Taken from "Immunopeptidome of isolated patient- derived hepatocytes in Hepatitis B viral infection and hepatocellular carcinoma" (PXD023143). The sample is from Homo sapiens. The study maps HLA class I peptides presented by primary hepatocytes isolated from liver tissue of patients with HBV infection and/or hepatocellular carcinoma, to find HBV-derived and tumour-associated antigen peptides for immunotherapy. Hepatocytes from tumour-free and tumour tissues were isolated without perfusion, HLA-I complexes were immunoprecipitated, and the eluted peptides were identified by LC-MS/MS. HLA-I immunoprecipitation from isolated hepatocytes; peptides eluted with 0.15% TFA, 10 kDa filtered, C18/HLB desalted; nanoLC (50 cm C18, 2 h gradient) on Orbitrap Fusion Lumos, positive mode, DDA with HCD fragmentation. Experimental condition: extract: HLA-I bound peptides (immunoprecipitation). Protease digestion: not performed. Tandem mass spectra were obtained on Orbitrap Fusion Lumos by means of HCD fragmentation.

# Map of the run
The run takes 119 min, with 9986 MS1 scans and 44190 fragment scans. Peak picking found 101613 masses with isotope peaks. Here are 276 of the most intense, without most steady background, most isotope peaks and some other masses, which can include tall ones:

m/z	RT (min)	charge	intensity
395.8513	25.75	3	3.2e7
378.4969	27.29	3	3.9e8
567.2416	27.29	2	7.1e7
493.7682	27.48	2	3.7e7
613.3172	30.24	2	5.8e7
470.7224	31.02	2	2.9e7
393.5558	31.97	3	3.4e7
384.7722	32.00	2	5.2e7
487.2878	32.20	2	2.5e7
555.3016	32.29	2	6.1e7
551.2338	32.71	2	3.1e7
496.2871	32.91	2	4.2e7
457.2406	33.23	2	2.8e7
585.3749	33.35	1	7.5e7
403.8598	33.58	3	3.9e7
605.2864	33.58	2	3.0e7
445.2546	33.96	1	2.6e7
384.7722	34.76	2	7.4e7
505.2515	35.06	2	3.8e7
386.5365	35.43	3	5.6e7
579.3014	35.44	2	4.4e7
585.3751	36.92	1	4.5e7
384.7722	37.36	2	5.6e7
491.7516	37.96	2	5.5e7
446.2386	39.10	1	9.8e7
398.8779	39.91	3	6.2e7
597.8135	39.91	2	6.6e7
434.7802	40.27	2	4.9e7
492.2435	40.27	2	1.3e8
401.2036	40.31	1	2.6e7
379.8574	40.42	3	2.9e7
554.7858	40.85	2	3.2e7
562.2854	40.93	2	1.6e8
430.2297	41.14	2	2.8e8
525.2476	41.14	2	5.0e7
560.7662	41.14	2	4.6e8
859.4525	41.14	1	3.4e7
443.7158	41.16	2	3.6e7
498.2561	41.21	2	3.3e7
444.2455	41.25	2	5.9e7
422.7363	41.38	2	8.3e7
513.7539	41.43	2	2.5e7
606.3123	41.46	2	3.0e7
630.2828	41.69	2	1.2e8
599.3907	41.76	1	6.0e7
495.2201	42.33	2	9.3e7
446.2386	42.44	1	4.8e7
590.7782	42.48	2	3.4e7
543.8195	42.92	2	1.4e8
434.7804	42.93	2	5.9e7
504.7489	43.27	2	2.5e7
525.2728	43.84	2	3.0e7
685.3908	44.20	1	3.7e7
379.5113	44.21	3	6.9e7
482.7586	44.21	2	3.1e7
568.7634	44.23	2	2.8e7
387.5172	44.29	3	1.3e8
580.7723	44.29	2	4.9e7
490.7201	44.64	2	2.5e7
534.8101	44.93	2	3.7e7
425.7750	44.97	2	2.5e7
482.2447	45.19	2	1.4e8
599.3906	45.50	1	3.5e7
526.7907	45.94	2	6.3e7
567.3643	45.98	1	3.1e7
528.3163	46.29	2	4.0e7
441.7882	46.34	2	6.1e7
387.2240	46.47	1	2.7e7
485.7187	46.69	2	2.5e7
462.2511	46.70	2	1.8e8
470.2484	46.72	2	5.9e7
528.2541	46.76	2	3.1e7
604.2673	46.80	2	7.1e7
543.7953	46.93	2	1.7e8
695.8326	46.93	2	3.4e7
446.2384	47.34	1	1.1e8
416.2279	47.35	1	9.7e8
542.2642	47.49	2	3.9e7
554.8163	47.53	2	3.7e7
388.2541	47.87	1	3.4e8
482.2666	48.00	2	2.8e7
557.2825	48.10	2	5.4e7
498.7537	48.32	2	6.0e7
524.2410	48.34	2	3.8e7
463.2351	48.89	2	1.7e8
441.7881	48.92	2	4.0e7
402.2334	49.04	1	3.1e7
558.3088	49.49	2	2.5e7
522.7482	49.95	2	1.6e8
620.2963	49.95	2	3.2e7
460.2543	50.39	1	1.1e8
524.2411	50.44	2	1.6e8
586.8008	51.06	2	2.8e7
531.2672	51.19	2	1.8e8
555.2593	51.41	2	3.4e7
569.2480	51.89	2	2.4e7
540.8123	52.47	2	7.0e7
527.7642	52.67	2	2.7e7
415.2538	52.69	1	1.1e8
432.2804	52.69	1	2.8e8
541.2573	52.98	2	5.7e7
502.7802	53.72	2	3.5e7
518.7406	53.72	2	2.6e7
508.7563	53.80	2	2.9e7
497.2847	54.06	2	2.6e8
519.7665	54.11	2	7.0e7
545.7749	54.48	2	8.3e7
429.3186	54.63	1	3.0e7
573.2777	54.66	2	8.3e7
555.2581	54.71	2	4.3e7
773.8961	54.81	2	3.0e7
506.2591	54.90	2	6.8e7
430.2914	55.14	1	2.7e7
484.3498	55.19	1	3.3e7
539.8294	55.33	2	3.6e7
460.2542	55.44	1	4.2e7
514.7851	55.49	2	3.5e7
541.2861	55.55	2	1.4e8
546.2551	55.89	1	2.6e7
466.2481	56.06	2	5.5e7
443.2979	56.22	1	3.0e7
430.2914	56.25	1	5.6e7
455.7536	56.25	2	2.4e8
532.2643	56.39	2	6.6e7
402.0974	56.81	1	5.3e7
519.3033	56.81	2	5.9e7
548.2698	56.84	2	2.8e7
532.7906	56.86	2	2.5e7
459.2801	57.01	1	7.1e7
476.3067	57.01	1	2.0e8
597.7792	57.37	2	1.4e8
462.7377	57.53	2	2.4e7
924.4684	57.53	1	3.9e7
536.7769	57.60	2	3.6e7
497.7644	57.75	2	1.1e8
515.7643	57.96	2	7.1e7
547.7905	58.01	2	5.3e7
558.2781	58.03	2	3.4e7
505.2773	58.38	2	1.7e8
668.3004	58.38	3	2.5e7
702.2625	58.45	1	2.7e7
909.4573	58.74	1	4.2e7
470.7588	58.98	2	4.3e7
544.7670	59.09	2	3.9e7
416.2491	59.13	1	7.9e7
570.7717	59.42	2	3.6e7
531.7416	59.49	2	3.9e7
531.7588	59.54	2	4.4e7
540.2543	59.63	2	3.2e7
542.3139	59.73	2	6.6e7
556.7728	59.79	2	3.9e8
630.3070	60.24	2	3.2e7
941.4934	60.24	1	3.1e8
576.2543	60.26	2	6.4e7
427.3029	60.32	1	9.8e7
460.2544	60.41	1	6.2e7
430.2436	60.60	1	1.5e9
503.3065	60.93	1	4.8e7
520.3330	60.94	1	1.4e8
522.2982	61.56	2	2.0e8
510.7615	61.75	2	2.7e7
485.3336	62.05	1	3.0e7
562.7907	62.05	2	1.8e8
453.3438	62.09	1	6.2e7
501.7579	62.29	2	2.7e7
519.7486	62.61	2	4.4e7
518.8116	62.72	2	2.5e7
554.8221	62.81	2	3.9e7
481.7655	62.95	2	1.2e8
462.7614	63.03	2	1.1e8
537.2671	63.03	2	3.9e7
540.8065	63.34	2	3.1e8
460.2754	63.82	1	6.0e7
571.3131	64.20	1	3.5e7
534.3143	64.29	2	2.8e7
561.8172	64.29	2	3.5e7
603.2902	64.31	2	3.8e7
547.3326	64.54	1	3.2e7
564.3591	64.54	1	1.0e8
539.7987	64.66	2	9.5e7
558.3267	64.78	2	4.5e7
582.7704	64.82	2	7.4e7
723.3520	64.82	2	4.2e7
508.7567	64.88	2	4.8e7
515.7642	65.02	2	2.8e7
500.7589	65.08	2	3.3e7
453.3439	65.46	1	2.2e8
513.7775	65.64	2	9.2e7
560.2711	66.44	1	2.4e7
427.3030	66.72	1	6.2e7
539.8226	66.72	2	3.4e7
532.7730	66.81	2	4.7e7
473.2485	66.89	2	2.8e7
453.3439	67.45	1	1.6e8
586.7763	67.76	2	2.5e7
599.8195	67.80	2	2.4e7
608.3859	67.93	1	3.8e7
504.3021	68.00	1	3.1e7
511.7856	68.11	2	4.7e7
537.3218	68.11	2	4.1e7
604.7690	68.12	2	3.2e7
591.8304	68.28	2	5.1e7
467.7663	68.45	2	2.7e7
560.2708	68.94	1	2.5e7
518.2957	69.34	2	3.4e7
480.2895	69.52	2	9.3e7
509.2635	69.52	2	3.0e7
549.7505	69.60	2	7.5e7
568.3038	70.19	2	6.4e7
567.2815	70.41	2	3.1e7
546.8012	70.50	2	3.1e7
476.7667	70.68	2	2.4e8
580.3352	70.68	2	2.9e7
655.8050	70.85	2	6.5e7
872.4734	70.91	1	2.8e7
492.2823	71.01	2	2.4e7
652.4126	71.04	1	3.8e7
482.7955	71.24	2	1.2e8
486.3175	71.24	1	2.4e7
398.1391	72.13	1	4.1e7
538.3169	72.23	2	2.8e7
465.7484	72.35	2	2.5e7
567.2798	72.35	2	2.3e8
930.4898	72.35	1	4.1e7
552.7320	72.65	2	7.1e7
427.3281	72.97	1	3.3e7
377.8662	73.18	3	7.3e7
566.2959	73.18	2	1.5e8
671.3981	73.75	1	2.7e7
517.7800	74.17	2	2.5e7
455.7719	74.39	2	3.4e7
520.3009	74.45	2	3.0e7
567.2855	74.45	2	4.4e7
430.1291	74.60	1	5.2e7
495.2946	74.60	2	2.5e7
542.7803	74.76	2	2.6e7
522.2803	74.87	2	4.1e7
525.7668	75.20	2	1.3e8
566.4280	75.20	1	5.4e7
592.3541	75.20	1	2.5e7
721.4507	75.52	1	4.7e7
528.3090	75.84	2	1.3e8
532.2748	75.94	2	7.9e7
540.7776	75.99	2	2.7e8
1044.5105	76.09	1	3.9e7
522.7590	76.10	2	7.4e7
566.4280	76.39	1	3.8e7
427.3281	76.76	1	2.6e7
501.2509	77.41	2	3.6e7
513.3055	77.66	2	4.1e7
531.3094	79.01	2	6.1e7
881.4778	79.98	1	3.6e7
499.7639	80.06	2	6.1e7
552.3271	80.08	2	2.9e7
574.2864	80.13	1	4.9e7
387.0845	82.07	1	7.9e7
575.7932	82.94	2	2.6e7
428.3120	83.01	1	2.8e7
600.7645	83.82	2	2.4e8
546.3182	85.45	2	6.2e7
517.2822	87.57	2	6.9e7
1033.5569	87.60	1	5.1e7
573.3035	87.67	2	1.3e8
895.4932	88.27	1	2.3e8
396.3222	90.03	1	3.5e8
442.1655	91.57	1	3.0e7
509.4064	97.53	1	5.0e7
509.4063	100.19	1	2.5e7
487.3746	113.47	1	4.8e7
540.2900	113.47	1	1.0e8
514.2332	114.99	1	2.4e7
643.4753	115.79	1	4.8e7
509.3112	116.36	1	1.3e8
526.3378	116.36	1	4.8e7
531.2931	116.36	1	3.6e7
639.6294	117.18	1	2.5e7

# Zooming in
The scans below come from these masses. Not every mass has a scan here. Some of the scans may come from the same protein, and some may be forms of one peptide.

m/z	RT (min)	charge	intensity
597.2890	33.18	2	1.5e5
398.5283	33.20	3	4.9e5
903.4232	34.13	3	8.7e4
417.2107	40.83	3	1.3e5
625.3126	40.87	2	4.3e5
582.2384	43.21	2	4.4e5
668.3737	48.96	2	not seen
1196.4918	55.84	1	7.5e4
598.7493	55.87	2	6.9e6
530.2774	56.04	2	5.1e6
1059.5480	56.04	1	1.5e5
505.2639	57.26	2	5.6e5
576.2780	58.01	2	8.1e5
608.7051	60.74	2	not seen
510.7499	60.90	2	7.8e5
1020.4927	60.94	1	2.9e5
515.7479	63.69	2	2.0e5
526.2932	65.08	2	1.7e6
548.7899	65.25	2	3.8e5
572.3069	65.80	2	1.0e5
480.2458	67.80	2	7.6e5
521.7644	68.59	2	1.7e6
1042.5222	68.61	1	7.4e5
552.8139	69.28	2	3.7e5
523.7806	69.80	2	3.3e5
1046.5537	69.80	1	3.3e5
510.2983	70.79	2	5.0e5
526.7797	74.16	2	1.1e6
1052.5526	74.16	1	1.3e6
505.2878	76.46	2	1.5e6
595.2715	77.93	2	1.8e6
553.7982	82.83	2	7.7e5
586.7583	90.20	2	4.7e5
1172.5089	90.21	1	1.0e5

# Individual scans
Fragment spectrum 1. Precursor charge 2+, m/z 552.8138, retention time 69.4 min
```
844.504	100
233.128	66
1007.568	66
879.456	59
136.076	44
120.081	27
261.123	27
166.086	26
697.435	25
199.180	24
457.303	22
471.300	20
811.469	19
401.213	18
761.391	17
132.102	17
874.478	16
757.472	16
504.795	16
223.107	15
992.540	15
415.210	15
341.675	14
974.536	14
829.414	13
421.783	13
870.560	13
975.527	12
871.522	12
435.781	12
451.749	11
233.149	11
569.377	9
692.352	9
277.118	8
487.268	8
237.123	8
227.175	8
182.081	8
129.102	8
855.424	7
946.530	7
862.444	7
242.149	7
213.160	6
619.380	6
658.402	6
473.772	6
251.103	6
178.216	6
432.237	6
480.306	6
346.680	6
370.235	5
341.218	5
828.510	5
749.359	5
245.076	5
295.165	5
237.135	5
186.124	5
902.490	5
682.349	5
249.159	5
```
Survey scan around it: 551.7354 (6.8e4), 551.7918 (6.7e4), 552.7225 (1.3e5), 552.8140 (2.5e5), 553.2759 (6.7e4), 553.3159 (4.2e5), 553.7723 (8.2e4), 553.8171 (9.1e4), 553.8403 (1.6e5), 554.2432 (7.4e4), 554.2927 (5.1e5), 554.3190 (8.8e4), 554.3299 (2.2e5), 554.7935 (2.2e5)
Call: PYFQRPLAL (0.99)
From: Cystathionine gamma-lyase (CTH, P32929)
Annotated peaks: 120.081: imm(F) | 132.102: y1 | 136.076: imm(Y) | 233.128: a2 | 261.123: b2 | 346.680: b5(2+) | 432.237: int(FQR) | 451.749: b7(2+) | 487.268: b8(2+) | 569.377: y5 | 692.352: b5 | 697.435: y6 | 844.504: y7 | 902.490: b7 | 1007.568: y8

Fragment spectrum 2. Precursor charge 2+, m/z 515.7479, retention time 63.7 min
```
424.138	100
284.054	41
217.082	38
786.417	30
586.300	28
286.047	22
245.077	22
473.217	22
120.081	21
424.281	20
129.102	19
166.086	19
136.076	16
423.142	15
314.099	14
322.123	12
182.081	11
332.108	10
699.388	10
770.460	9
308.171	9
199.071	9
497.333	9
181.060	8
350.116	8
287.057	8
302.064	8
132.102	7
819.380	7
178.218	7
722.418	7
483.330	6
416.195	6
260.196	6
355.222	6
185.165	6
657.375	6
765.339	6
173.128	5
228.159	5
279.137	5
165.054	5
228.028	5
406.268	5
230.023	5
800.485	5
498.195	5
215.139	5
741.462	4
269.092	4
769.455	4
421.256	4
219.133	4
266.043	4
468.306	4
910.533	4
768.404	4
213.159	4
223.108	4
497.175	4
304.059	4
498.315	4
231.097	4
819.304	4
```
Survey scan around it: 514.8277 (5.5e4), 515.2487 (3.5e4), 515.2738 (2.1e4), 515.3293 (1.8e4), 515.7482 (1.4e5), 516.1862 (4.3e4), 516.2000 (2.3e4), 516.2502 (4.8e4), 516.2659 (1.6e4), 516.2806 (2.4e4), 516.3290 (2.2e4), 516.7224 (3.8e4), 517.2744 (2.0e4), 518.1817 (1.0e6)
Call: DESLLGHLM[Oxidation] (0.99)
From: Adenosine 5'-monophosphoramidase HINT1 (HINT1, P49773)
Annotated peaks: 215.139: y2-CH4SO | 217.082: a2 | 245.077: b2 | 279.137: y2 | 308.171: int(LGH) | 314.099: b3-H2O | 332.108: b3 | 416.195: y3 | 421.256: int(LLGH) | 473.217: y4 | 586.300: y5 | 699.388: y6 | 722.418: y7-CH4SO | 768.404: y7-H2O | 786.417: y7

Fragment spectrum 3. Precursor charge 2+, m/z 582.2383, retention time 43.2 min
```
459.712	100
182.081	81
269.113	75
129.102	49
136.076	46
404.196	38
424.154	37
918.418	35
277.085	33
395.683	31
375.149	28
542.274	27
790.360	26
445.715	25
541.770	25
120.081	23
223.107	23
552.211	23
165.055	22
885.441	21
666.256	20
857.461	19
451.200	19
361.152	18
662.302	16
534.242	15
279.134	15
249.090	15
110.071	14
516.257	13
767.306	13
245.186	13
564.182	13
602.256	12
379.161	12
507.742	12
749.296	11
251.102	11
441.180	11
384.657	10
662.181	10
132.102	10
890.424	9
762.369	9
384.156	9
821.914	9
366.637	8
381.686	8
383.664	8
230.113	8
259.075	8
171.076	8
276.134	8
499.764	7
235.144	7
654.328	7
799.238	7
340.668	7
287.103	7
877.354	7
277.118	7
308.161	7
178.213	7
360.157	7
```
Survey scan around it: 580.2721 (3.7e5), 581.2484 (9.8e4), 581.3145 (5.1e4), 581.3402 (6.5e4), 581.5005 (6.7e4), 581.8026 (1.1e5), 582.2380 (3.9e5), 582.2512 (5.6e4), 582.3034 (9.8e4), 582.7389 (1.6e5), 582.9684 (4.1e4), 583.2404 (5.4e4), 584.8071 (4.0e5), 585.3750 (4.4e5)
Call: M[Oxidation]EFQNTQSY (0.99)
From: FERM, ARHGEF and pleckstrin domain-containing protein 2 (FARP2, O94887)
Annotated peaks: 120.081: imm(F) | 136.076: imm(Y) | 182.081: y1 | 249.090: a2 | 251.102: y2-H2O | 259.075: b2-H2O | 269.113: y2 | 277.085: b2 | 360.157: b3-CH4SO | 379.161: y3-H2O | 424.154: b3 | 552.211: b4 | 602.256: b5-CH4SO | 666.256: b5 | 749.296: b6-H2O | 767.306: b6 | 877.354: b7-H2O

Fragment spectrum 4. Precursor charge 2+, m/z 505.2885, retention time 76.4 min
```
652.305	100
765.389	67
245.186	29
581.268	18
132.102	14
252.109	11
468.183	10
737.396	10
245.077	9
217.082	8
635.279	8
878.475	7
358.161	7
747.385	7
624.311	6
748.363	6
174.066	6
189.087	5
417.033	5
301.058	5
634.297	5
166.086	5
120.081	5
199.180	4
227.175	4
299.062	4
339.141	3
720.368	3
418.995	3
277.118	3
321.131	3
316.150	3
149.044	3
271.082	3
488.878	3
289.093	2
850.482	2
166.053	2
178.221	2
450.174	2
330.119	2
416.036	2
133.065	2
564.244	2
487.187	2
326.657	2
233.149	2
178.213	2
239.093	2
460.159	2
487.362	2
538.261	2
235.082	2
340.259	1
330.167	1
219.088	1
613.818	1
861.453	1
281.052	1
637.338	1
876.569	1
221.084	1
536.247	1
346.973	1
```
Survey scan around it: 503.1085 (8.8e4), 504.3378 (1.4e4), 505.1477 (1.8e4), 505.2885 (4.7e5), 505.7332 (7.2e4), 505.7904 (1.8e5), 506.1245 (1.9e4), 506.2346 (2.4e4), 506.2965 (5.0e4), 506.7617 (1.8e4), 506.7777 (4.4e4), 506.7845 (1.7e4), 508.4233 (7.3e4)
Call: NHSELAILL (0.99)
From: Cyclin-dependent kinase 13 (CDK13, Q14004)
Annotated peaks: 132.102: y1 | 189.087: int(SE-CO) | 217.082: int(SE) | 227.175: y2-H2O | 235.082: b2-NH3 | 245.186: y2 | 252.109: b2 | 321.131: b3-H2O | 326.657: b6(2+) | 330.167: int(SEL) | 339.141: b3 | 340.259: y3-H2O | 450.174: b4-H2O | 468.183: b4 | 564.244: b5-NH3 | 581.268: b5 | 624.311: a6 | 634.297: b6-H2O | 635.279: b6-NH3 | 652.305: b6 | 737.396: a7 | 747.385: b7-H2O | 748.363: b7-NH3 | 765.389: b7 | 850.482: a8 | 861.453: b8-NH3 | 878.475: b8

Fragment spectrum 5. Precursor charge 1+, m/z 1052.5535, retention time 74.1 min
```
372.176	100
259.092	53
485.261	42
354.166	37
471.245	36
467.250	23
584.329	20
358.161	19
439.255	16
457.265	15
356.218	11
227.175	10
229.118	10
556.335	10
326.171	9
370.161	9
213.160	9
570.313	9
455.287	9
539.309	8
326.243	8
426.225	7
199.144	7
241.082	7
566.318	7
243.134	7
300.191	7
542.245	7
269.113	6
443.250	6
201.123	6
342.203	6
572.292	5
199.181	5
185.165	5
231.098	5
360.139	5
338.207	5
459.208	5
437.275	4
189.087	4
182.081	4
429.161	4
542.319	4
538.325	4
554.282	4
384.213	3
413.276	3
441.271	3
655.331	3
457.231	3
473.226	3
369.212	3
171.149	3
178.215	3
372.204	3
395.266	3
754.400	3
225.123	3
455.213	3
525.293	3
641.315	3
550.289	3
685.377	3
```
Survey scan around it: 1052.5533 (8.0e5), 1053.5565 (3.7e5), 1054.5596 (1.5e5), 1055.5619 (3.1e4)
Call: EELIVVTSY (0.99)
From: Serine/threonine-protein kinase 17A (STK17A, Q9UEE5)
Annotated peaks: 171.149: int(VV-CO) | 182.081: y1 | 185.165: int(IV-CO) | 189.087: int(TS) | 199.144: int(VV) | 199.181: int(LI-CO) | 201.123: int(VT) | 213.160: int(IV) | 225.123: int(EL-H2O) | 227.175: int(LI) | 231.098: a2 | 243.134: int(EL) | 259.092: b2 | 269.113: y2 | 300.191: int(VVT) | 326.243: int(LIV) | 338.207: int(ELI-H2O) | 356.218: int(ELI) | 370.161: y3 | 372.176: b3 | 413.276: int(IVVT) | 455.287: int(ELIV) | 457.265: a4 | 467.250: b4-H2O | 485.261: b4 | 550.289: y5-H2O | 556.335: a5 | 566.318: b5-H2O | 584.329: b5

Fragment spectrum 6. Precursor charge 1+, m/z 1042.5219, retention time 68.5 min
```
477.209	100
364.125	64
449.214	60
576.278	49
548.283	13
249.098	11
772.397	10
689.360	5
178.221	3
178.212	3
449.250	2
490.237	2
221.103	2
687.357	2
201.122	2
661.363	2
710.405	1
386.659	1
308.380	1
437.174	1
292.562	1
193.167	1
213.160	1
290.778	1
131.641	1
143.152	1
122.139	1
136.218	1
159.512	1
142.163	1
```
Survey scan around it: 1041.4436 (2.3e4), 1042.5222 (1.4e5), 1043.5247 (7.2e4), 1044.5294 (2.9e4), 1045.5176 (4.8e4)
Call: [Gln->pyro-Glu]-QHDIVITAY (0.99)
From: Aldo-keto reductase family 1 member D1 (AKR1D1, P51857)
Annotated peaks: 213.160: int(IV) | 221.103: a2 | 249.098: b2 | 364.125: b3 | 449.214: a4 | 477.209: b4 | 548.283: a5 | 576.278: b5 | 661.363: a6 | 689.360: b6 | 772.397: b7-H2O

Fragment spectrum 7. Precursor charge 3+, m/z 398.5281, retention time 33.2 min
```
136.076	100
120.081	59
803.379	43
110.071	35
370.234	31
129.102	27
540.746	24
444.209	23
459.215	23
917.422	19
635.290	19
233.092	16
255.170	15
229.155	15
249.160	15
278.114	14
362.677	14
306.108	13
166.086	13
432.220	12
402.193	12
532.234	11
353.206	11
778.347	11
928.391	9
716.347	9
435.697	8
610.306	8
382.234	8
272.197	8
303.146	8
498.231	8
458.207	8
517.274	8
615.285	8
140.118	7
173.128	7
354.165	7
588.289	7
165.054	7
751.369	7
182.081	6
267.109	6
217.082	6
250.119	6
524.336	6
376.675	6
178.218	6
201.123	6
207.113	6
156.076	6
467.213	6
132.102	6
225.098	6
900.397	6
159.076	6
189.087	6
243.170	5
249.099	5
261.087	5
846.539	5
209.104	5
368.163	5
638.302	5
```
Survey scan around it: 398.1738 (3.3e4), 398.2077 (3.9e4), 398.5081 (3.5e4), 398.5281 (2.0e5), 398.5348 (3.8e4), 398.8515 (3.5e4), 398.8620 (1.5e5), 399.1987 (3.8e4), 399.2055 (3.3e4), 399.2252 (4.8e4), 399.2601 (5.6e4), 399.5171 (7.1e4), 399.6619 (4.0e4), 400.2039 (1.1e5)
Call: IYNSQREHF (0.99)
From: Signal-induced proliferation-associated 1-like protein 1 (SIPA1L1, O43166)
Annotated peaks: 110.071: imm(H) | 120.081: imm(F) | 136.076: imm(Y) | 166.086: y1 | 249.099: int(EH-H2O) | 249.160: a2 | 250.119: int(YN-CO) | 267.109: int(EH) | 278.114: int(YN) | 303.146: y2 | 402.193: y6(2+) | 459.215: y7(2+) | 532.234: y8-NH3(2+) | 540.746: y8(2+) | 588.289: y4 | 716.347: y5 | 803.379: y6 | 900.397: y7-NH3 | 917.422: y7

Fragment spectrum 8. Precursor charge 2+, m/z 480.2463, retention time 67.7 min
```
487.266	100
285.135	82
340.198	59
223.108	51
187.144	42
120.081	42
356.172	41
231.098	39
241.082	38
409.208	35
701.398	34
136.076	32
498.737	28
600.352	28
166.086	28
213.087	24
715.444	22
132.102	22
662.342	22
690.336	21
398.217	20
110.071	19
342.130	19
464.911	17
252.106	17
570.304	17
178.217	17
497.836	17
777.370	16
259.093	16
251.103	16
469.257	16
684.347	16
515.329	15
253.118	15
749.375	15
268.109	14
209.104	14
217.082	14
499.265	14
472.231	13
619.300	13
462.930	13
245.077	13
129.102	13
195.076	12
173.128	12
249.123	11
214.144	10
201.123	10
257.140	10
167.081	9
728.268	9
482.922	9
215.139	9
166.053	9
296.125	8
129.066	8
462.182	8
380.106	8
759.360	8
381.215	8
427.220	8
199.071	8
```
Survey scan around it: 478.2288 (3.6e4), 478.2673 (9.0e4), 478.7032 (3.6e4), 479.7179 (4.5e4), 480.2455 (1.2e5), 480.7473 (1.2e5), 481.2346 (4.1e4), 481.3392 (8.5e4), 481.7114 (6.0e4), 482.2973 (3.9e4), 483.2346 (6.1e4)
Call: EETIFHAL (0.99)
From: Kelch-like protein 4 (KLHL4, Q9C0H6) (or a close relative)
Annotated peaks: 110.071: imm(H) | 120.081: imm(F) | 132.102: y1 | 231.098: a2 | 241.082: b2-H2O | 259.093: b2 | 340.198: y3 | 342.130: b3-H2O | 356.172: int(FHA) | 398.217: int(IFH) | 469.257: y4-H2O | 487.266: y4 | 499.265: int(TIFH) | 600.352: y5 | 701.398: y6

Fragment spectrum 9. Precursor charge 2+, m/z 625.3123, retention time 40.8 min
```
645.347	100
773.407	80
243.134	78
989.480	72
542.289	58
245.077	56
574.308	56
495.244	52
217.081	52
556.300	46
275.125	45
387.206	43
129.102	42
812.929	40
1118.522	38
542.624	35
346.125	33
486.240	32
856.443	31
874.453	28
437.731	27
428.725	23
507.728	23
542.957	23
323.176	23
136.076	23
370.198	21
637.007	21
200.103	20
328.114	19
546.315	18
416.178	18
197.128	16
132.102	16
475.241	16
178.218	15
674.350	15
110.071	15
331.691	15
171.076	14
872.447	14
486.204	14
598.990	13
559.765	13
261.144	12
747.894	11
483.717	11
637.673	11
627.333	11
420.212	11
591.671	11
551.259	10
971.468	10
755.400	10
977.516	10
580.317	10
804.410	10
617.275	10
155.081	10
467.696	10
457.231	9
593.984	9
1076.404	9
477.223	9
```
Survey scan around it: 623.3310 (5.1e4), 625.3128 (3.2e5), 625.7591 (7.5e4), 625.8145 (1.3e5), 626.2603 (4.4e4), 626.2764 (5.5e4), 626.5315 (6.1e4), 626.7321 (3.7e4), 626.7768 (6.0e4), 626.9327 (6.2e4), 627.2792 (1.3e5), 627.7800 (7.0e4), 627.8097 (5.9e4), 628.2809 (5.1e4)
Call: HHISVAQTDEL (0.99)
From: Mediator of RNA polymerase II transcription subunit 13-like (MED13L, Q71F56)
Annotated peaks: 110.071: imm(H) | 132.102: y1 | 200.103: int(AQ) | 217.081: int(TD) | 243.134: y2-H2O | 245.077: int(DE) | 261.144: y2 | 275.125: b2 | 323.176: b6(2+) | 328.114: int(TDE-H2O) | 346.125: int(TDE) | 370.198: b3-H2O | 387.206: b7(2+) | 416.178: int(AQTD) | 428.725: b8-H2O(2+) | 437.731: b8(2+) | 457.231: b4-H2O | 475.241: b4 | 477.223: y4 | 486.240: b9-H2O(2+) | 495.244: b9(2+) | 546.315: a5 | 556.300: b5-H2O | 559.765: b10(2+) | 574.308: b5 | 627.333: b6-H2O | 645.347: b6 | 755.400: b7-H2O | 773.407: b7 | 856.443: b8-H2O | 874.453: b8 | 971.468: b9-H2O | 989.480: b9 | 1118.522: b10

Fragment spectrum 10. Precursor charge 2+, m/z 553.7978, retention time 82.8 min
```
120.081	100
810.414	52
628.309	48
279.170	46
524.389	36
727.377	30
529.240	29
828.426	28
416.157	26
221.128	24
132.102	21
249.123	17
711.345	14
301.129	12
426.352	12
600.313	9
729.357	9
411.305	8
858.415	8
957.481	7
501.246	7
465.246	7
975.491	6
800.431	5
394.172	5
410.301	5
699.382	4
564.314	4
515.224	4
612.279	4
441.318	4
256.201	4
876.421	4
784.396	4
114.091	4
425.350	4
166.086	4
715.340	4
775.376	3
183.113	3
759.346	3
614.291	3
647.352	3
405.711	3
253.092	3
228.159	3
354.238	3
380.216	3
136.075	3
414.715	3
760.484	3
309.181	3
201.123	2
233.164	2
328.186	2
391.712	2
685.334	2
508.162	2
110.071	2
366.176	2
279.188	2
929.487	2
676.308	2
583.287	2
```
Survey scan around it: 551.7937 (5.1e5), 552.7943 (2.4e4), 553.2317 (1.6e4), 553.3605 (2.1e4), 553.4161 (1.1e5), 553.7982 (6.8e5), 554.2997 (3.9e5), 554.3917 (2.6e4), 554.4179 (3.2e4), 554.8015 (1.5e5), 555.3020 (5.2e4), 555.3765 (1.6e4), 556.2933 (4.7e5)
Call: YHDIVVTFL (0.99)
From: TBC1 domain family member 20 (TBC1D20, Q96BZ9)
Annotated peaks: 110.071: imm(H) | 114.091: y1-H2O | 120.081: imm(F) | 132.102: y1 | 136.075: imm(Y) | 183.113: int(VT-H2O) | 201.123: int(VT) | 221.128: int(TF-CO) | 249.123: int(TF) | 253.092: int(HD) | 279.170: y2 | 301.129: b2 | 328.186: int(DIV) | 366.176: int(HDI) | 380.216: y3 | 405.711: b7-H2O(2+) | 414.715: b7(2+) | 416.157: b3 | 465.246: int(HDIV) | 501.246: a4 | 529.240: b4 | 600.313: a5 | 628.309: b5 | 699.382: a6 | 727.377: b6 | 800.431: a7 | 810.414: b7-H2O | 828.426: b7 | 957.481: b8-H2O | 975.491: b8

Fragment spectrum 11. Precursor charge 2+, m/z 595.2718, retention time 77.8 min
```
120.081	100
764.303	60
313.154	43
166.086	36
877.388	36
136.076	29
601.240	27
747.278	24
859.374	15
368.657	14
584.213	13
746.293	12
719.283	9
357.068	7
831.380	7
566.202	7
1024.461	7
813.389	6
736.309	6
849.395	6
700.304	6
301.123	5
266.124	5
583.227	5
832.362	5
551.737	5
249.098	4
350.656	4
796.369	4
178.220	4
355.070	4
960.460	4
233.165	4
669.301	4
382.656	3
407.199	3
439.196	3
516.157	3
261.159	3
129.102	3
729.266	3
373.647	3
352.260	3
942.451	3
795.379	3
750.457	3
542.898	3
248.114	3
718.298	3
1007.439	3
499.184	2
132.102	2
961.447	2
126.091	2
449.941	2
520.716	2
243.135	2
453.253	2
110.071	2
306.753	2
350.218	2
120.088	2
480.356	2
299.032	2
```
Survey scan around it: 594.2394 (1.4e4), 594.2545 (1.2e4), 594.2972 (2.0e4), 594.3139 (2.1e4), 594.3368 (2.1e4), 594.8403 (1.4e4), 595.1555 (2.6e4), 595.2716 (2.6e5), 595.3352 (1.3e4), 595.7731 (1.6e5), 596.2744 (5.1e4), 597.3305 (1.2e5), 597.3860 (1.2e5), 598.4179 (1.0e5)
Call: QHSTM[Oxidation]YLFF (0.99)
From: Transmembrane protein 45B (TMEM45B, Q96B21)
Annotated peaks: 110.071: imm(H) | 120.081: imm(F) | 136.076: imm(Y) | 166.086: y1 | 233.165: int(LF-CO) | 248.114: b2-H2O | 249.098: b2-NH3 | 261.159: int(LF) | 266.124: b2 | 301.123: b5(2+) | 313.154: y2 | 373.647: b6-H2O(2+) | 382.656: b6(2+) | 439.196: b7(2+) | 499.184: int(STM[Oxidation]Y) | 583.227: b5-H2O | 584.213: b5-NH3 | 601.240: b5 | 700.304: b6-CH4SO | 736.309: a6 | 746.293: b6-H2O | 747.278: b6-NH3 | 764.303: b6 | 813.389: b7-CH4SO | 849.395: a7 | 859.374: b7-H2O | 877.388: b7 | 960.460: b8-CH4SO | 1024.461: b8

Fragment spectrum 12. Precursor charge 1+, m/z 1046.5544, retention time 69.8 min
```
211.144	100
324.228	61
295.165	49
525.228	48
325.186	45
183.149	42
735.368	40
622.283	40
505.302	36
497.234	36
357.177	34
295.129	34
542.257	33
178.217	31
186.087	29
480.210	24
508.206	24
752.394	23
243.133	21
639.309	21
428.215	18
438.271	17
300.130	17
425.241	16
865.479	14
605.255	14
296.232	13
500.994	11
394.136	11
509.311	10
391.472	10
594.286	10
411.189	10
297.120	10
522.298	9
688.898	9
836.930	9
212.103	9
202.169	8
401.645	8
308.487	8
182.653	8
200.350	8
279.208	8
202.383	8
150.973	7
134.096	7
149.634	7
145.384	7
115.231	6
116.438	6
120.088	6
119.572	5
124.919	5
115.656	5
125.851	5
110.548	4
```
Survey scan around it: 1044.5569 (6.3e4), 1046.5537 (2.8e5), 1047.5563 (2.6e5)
Call: LENANPLIY (0.99)
From: Cytosolic iron-sulfur assembly component 2B (CIAO2B, Q9Y3D0)
Annotated peaks: 243.133: b2 | 295.165: y2 | 300.130: int(NAN) | 324.228: int(PLI) | 325.186: int(NPL) | 357.177: b3 | 411.189: b4-NH3 | 428.215: b4 | 438.271: int(NPLI) | 505.302: y4 | 525.228: b5-NH3 | 542.257: b5 | 622.283: b6-NH3 | 639.309: b6 | 735.368: b7-NH3 | 752.394: b7 | 865.479: b8

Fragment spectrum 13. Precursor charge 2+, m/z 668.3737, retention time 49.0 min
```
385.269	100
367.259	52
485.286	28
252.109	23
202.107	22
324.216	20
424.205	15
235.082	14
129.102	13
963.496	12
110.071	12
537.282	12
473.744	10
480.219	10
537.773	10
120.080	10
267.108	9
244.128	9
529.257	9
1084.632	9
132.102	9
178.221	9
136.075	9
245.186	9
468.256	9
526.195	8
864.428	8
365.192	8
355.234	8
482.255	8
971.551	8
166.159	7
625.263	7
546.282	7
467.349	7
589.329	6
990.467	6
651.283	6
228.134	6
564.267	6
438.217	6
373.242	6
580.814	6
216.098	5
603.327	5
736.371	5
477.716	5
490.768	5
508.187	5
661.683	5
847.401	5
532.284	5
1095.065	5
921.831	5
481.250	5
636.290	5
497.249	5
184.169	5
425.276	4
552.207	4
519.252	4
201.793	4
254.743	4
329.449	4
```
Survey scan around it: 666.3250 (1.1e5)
Call: NHLDKQQVQLL (0.99)
From: Isopentenyl-diphosphate Delta-isomerase 1 (IDI1, Q13907)
Annotated peaks: 110.071: imm(H) | 132.102: y1 | 235.082: b2-NH3 | 245.186: y2 | 252.109: b2 | 355.234: y3-H2O | 365.192: b3 | 373.242: y3 | 424.205: b7-NH3(2+) | 473.744: b8-NH3(2+) | 480.219: b4 | 482.255: b8(2+) | 537.282: b9-H2O(2+) | 537.773: b9-NH3(2+) | 546.282: b9(2+) | 736.371: b6 | 847.401: b7-NH3 | 864.428: b7 | 963.496: b8 | 971.551: y8 | 1084.632: y9

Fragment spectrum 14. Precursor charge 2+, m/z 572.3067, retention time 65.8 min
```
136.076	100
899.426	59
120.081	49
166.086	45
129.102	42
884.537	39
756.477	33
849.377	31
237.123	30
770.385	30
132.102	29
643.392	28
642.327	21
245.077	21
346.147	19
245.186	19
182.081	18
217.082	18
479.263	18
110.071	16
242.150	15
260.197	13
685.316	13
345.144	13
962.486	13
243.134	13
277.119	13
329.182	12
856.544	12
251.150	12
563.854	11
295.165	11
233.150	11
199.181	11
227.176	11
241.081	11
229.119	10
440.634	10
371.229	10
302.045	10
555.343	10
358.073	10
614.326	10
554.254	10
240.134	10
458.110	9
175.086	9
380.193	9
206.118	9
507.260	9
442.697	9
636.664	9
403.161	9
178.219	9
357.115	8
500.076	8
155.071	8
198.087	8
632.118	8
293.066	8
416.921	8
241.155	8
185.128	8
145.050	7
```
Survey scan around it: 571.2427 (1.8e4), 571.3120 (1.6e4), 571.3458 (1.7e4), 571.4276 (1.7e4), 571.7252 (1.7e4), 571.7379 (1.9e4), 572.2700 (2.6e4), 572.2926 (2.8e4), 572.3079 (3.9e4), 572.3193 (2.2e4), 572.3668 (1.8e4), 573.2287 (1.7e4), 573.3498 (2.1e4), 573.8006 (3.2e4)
Call: IHEVYQELI (0.99)
From: Differentially expressed in FDCP 6 homolog (DEF6, Q9H4E7)
Annotated peaks: 110.071: imm(H) | 132.102: y1 | 136.076: imm(Y) | 227.176: y2-H2O | 240.134: b4(2+) | 245.186: y2 | 251.150: b2 | 380.193: b3 | 479.263: b4 | 614.326: a5 | 642.327: b5 | 770.385: b6 | 899.426: b7

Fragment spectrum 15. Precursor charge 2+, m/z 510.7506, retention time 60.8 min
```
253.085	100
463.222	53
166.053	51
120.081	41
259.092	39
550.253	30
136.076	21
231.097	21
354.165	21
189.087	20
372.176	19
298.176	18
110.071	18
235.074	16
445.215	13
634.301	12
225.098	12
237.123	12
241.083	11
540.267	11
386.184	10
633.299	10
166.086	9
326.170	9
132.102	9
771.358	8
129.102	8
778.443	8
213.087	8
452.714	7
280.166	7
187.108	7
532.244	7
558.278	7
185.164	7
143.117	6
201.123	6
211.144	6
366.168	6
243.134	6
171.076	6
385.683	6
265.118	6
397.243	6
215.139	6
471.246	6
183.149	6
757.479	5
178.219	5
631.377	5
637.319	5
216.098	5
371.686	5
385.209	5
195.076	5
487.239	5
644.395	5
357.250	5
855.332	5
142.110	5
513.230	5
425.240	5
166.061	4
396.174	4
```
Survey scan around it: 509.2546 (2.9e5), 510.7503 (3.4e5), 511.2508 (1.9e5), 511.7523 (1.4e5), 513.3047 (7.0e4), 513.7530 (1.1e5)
Call: EEIVSPLSM[Oxidation] (0.99)
From: Stromal interaction molecule 1 (STIM1, Q13586)
Annotated peaks: 166.053: y1 | 183.149: int(PL-CO) | 187.108: int(VS) | 189.087: y2-CH4SO | 201.123: int(LS) | 211.144: int(PL) | 215.139: int(EI-CO) | 231.097: a2 | 235.074: y2-H2O | 241.083: b2-H2O | 243.134: int(EI) | 253.085: y2 | 259.092: b2 | 280.166: int(SPL-H2O) | 298.176: int(SPL) | 354.165: b3-H2O | 366.168: y3 | 372.176: b3 | 385.209: int(SPLS) | 397.243: int(IVSP) | 445.215: y4-H2O | 463.222: y4 | 471.246: b4 | 532.244: y5-H2O | 540.267: b5-H2O | 550.253: y5 | 558.278: b5 | 637.319: b6-H2O

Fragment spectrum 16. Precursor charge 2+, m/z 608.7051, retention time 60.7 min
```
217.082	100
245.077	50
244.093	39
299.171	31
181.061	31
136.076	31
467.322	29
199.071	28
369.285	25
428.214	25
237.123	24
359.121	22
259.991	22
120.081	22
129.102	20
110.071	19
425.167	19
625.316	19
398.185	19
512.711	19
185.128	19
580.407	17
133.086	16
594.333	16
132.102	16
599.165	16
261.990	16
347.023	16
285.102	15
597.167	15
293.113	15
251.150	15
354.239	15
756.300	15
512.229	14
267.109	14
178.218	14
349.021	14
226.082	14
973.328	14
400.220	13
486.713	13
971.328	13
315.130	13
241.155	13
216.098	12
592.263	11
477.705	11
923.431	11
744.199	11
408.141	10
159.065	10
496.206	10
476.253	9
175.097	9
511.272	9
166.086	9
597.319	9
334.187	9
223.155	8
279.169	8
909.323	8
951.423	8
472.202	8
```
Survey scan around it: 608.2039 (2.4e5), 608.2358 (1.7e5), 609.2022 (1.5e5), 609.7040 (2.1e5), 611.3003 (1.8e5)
Call: no confident match

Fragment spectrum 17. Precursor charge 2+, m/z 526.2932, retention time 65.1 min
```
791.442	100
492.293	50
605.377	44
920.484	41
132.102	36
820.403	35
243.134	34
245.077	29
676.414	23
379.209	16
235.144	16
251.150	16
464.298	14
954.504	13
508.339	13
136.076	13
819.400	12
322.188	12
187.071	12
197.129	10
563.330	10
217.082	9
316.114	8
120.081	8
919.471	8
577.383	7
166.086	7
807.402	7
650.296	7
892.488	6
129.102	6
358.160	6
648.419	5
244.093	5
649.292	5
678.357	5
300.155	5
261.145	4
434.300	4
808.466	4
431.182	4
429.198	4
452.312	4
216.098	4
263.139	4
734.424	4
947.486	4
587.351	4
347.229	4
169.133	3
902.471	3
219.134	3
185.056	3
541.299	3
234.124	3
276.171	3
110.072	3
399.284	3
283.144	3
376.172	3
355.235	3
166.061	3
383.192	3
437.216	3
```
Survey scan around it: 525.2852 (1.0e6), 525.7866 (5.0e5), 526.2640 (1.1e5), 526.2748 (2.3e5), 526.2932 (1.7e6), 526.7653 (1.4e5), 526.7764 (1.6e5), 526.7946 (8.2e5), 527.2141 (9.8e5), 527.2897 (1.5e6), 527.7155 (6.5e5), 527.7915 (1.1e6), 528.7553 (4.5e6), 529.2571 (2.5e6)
Call: IHAGIIADEL (0.99)
From: Discoidin, CUB and LCCL domain-containing protein 1 (DCBLD1, Q8N8Z6)
Annotated peaks: 110.072: imm(H) | 132.102: y1 | 187.071: int(AD) | 217.082: int(DE-CO) | 243.134: y2-H2O | 245.077: int(DE) | 251.150: b2 | 261.145: y2 | 300.155: int(IAD) | 316.114: int(ADE) | 322.188: b3 | 355.235: int(AGII) | 358.160: y3-H2O | 376.172: y3 | 379.209: b4 | 429.198: y4-H2O | 464.298: a5 | 492.293: b5 | 577.383: a6 | 605.377: b6 | 648.419: a7 | 676.414: b7 | 791.442: b8 | 892.488: a9 | 902.471: b9-H2O | 920.484: b9

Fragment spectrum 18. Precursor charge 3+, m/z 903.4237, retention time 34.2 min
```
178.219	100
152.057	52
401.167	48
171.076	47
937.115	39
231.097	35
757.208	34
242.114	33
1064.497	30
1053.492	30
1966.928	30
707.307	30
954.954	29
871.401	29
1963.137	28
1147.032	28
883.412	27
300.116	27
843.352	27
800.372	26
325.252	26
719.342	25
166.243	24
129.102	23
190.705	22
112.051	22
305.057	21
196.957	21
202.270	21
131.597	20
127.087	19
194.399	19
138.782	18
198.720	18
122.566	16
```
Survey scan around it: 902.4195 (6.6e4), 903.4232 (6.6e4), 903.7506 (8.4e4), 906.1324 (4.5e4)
Call: unknown

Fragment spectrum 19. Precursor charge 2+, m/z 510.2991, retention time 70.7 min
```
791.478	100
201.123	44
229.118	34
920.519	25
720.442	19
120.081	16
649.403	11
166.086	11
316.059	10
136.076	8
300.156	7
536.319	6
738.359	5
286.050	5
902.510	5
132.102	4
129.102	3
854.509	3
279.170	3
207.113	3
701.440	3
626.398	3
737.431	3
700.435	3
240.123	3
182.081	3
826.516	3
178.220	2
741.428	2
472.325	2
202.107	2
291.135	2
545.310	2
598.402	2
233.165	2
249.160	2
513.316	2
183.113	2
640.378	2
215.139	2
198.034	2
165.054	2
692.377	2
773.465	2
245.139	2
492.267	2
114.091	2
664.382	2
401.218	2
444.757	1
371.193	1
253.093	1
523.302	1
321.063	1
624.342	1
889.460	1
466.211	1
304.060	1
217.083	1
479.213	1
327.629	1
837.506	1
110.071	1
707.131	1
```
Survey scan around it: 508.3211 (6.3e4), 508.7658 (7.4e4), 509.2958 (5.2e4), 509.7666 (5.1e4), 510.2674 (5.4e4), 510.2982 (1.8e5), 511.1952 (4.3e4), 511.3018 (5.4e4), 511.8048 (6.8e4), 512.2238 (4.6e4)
Call: VEAAIRTLF (0.99)
From: Transmembrane protein 45B (TMEM45B, Q96B21)
Annotated peaks: 120.081: imm(F) | 166.086: y1 | 201.123: a2 | 215.139: int(TL) | 229.118: b2 | 279.170: y2 | 300.156: b3 | 371.193: b4 | 536.319: y4 | 640.378: b6 | 649.403: y5 | 720.442: y6 | 741.428: b7 | 773.465: y7-H2O | 791.478: y7 | 826.516: a8 | 854.509: b8 | 902.510: y8-H2O | 920.519: y8

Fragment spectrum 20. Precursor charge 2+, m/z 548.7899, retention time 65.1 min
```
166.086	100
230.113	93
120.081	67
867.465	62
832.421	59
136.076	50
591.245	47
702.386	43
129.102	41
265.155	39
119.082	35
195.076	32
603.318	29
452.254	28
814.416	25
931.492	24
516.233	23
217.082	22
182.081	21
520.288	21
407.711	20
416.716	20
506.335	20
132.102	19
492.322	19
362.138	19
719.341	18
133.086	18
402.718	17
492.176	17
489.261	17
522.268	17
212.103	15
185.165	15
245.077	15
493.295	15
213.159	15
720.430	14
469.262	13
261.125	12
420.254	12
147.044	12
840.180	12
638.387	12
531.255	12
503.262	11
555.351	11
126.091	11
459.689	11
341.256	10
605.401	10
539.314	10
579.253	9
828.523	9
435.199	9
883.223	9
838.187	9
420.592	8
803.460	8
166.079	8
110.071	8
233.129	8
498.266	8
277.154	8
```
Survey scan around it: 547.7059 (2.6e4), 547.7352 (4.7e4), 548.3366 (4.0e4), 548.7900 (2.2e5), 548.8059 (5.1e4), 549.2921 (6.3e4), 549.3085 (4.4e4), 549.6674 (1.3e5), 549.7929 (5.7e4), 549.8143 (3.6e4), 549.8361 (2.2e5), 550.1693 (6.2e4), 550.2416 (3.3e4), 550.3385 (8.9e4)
Call: TQM[Oxidation]DVKLVF (0.99)
From: Flap endonuclease GEN homolog 1 (GEN1, Q17RS7)
Annotated peaks: 120.081: imm(F) | 166.086: y1 | 185.165: int(LV-CO) | 212.103: b2-H2O | 213.159: int(LV) | 230.113: b2 | 265.155: y2 | 341.256: int(VKL) | 362.138: int(M[Oxidation]DV) | 407.711: b7-H2O(2+) | 416.716: b7(2+) | 489.261: y8-H2O(2+) | 492.176: b4 | 498.266: y8(2+) | 506.335: y4 | 591.245: b5 | 605.401: y5 | 719.341: b6 | 720.430: y6 | 814.416: b7-H2O | 832.421: b7 | 867.465: y7 | 931.492: b8

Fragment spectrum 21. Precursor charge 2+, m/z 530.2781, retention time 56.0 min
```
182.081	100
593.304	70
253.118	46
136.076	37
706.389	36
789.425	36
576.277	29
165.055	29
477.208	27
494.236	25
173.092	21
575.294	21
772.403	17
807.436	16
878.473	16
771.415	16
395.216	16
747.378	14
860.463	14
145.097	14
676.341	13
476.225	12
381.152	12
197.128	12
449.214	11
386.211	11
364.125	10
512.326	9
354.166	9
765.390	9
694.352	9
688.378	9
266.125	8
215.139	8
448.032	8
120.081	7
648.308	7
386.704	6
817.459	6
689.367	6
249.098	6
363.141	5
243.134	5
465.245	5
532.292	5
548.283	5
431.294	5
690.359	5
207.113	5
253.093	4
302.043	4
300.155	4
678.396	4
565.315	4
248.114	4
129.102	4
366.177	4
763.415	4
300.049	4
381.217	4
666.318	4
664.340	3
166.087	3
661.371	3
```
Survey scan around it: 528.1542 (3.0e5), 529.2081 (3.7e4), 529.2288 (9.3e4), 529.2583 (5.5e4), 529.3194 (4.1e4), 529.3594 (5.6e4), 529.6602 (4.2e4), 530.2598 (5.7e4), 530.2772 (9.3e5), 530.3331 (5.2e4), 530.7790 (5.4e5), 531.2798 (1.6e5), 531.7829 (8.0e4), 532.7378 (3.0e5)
Against scan 6, the neutral mass is about 17.03 Da heavier. Shifted by that mass: that scan's b2 to 266.125, b3 to 381.152, b4 to 494.236, b5 to 593.304, b6 to 706.389.
Call: QHDIVITAY (0.99)
From: Aldo-keto reductase family 1 member D1 (AKR1D1, P51857)
Annotated peaks: 136.076: imm(Y) | 145.097: int(TA-CO) | 173.092: int(TA) | 182.081: y1 | 197.128: int(IT-H2O) | 215.139: int(IT) | 248.114: b2-H2O | 249.098: b2-NH3 | 253.093: int(HD) | 253.118: y2 | 266.125: b2 | 354.166: y3 | 363.141: b3-H2O | 364.125: b3-NH3 | 366.177: int(HDI) | 381.152: b3 | 395.216: b7-H2O(2+) | 465.245: int(HDIV) | 476.225: b4-H2O | 477.208: b4-NH3 | 494.236: b4 | 575.294: b5-H2O | 576.277: b5-NH3 | 593.304: b5 | 678.396: a6 | 688.378: b6-H2O | 689.367: b6-NH3 | 706.389: b6 | 789.425: b7-H2O | 807.436: b7 | 860.463: b8-H2O | 878.473: b8

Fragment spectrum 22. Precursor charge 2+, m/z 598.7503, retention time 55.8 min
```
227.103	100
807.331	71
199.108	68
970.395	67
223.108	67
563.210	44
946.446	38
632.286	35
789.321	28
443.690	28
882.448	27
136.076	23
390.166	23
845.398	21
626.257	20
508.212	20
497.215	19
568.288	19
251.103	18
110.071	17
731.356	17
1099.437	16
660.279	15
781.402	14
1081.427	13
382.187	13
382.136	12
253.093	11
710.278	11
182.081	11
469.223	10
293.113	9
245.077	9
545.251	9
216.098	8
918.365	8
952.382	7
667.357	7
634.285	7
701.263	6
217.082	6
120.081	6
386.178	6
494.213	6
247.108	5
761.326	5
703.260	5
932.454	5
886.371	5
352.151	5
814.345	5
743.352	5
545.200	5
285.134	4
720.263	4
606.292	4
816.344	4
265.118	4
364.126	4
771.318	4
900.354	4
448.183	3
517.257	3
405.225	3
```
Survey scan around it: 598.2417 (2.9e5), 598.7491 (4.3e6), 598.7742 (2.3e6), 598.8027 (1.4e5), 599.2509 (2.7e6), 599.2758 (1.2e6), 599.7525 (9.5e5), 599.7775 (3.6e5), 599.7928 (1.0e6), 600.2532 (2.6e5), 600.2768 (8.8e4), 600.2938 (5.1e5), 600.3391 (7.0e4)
Call: PEYPFHDEY (0.99)
From: Aldo-keto reductase family 1 member D1 (AKR1D1, P51857)
Annotated peaks: 110.071: imm(H) | 120.081: imm(F) | 136.076: imm(Y) | 182.081: y1 | 199.108: a2 | 217.082: int(DE-CO) | 227.103: b2 | 245.077: int(DE) | 253.093: int(HD) | 285.134: int(FH) | 293.113: y2-H2O | 364.126: int(HDE-H2O) | 382.136: int(HDE) | 382.187: int(PFH) | 386.178: b6(2+) | 390.166: b3 | 443.690: b7(2+) | 497.215: int(PFHD) | 508.212: b8(2+) | 545.200: y4-H2O | 545.251: int(YPFH) | 563.210: y4 | 606.292: a5 | 626.257: int(PFHDE) | 634.285: b5 | 710.278: y5 | 789.321: y6-H2O | 807.331: y6 | 886.371: b7 | 952.382: y7-H2O | 970.395: y7 | 1081.427: y8-H2O | 1099.437: y8
Probably co-isolated: SYTNVYRM[Oxidation]F, charge 2, m/z 598.78; its peaks: 251.103: b2 | 352.151: b3 | 469.223: y3 | 632.286: y4 | 731.356: y5 | 845.398: y6 | 946.446: y7

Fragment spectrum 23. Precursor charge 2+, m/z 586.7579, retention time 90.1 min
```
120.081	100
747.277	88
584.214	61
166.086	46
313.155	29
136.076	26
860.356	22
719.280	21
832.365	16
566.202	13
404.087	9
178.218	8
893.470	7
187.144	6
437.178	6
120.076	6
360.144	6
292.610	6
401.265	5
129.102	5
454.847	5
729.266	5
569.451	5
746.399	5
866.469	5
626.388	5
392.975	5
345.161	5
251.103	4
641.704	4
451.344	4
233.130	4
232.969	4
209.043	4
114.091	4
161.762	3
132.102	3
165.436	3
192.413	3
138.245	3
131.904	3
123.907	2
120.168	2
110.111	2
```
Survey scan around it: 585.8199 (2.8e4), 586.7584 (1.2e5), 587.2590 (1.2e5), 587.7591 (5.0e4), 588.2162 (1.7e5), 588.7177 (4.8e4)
Relative to scan 11, this peptide measures about 17.03 Da lighter. Shared peaks include scan 11's y1 and y2. Shifted by that mass, divided by the ion's charge: that scan's b5 to 584.214, b5(2+) to 292.610, b6 to 747.277, b7 to 860.356.
Call: [Gln->pyro-Glu]-QHSTM[Oxidation]YLFF (0.99)
From: Transmembrane protein 45B (TMEM45B, Q96B21)
Annotated peaks: 120.081: imm(F) | 136.076: imm(Y) | 166.086: y1 | 292.610: b5(2+) | 313.155: y2 | 437.178: b4 | 566.202: b5-H2O | 584.214: b5 | 719.280: a6 | 729.266: b6-H2O | 747.277: b6 | 832.365: a7 | 860.356: b7

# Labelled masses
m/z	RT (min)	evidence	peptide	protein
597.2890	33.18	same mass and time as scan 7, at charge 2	IYNSQREHF	SIPA1L1
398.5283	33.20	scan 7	IYNSQREHF	SIPA1L1
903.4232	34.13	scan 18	unassigned	-
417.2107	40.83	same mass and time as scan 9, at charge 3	HHISVAQTDEL	MED13L
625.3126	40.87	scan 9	HHISVAQTDEL	MED13L
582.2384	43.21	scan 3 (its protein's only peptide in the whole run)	M[Oxidation]EFQNTQSY	FARP2 (rests on one peptide)
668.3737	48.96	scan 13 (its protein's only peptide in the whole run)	NHLDKQQVQLL	IDI1 (rests on one peptide)
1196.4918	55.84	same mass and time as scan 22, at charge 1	PEYPFHDEY	AKR1D1
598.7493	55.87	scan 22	PEYPFHDEY	AKR1D1
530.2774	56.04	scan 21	QHDIVITAY	AKR1D1
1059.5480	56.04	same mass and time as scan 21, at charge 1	QHDIVITAY	AKR1D1
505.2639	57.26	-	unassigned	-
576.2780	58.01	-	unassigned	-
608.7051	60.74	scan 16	unassigned	-
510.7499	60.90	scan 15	EEIVSPLSM[Oxidation]	STIM1
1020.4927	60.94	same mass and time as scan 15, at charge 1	EEIVSPLSM[Oxidation]	STIM1
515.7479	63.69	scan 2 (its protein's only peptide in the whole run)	DESLLGHLM[Oxidation]	HINT1 (rests on one peptide)
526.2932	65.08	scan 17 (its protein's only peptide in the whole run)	IHAGIIADEL	DCBLD1 (rests on one peptide)
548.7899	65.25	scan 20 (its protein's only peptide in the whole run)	TQM[Oxidation]DVKLVF	GEN1 (rests on one peptide)
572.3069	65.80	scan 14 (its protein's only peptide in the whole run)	IHEVYQELI	DEF6 (rests on one peptide)
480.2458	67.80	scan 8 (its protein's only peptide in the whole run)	EETIFHAL	KLHL4 (or a close relative) (rests on one peptide)
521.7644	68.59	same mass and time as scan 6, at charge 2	[Gln->pyro-Glu]-QHDIVITAY	AKR1D1
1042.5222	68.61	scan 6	[Gln->pyro-Glu]-QHDIVITAY	AKR1D1
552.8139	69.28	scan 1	PYFQRPLAL	CTH
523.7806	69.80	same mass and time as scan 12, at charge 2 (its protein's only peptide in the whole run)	LENANPLIY	CIAO2B (rests on one peptide)
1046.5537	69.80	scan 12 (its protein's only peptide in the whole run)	LENANPLIY	CIAO2B (rests on one peptide)
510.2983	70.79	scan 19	VEAAIRTLF	TMEM45B
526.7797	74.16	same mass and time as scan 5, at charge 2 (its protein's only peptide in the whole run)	EELIVVTSY	STK17A (rests on one peptide)
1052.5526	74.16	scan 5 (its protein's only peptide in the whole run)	EELIVVTSY	STK17A (rests on one peptide)
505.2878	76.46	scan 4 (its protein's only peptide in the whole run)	NHSELAILL	CDK13 (rests on one peptide)
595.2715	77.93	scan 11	QHSTM[Oxidation]YLFF	TMEM45B
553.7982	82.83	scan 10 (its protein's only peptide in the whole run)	YHDIVVTFL	TBC1D20 (rests on one peptide)
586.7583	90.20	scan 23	[Gln->pyro-Glu]-QHSTM[Oxidation]YLFF	TMEM45B
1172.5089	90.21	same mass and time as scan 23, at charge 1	[Gln->pyro-Glu]-QHSTM[Oxidation]YLFF	TMEM45B

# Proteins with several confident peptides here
- Scans 6, 21 and 22: 2 peptides of Aldo-keto reductase family 1 member D1 (AKR1D1, P51857). These scans cover residues 211-219 and 318-326 of its 326 residues.
- Scans 11, 19 and 23: 2 peptides of Transmembrane protein 45B (TMEM45B, Q96B21). These scans cover residues 48-56 and 88-96 of its 275 residues.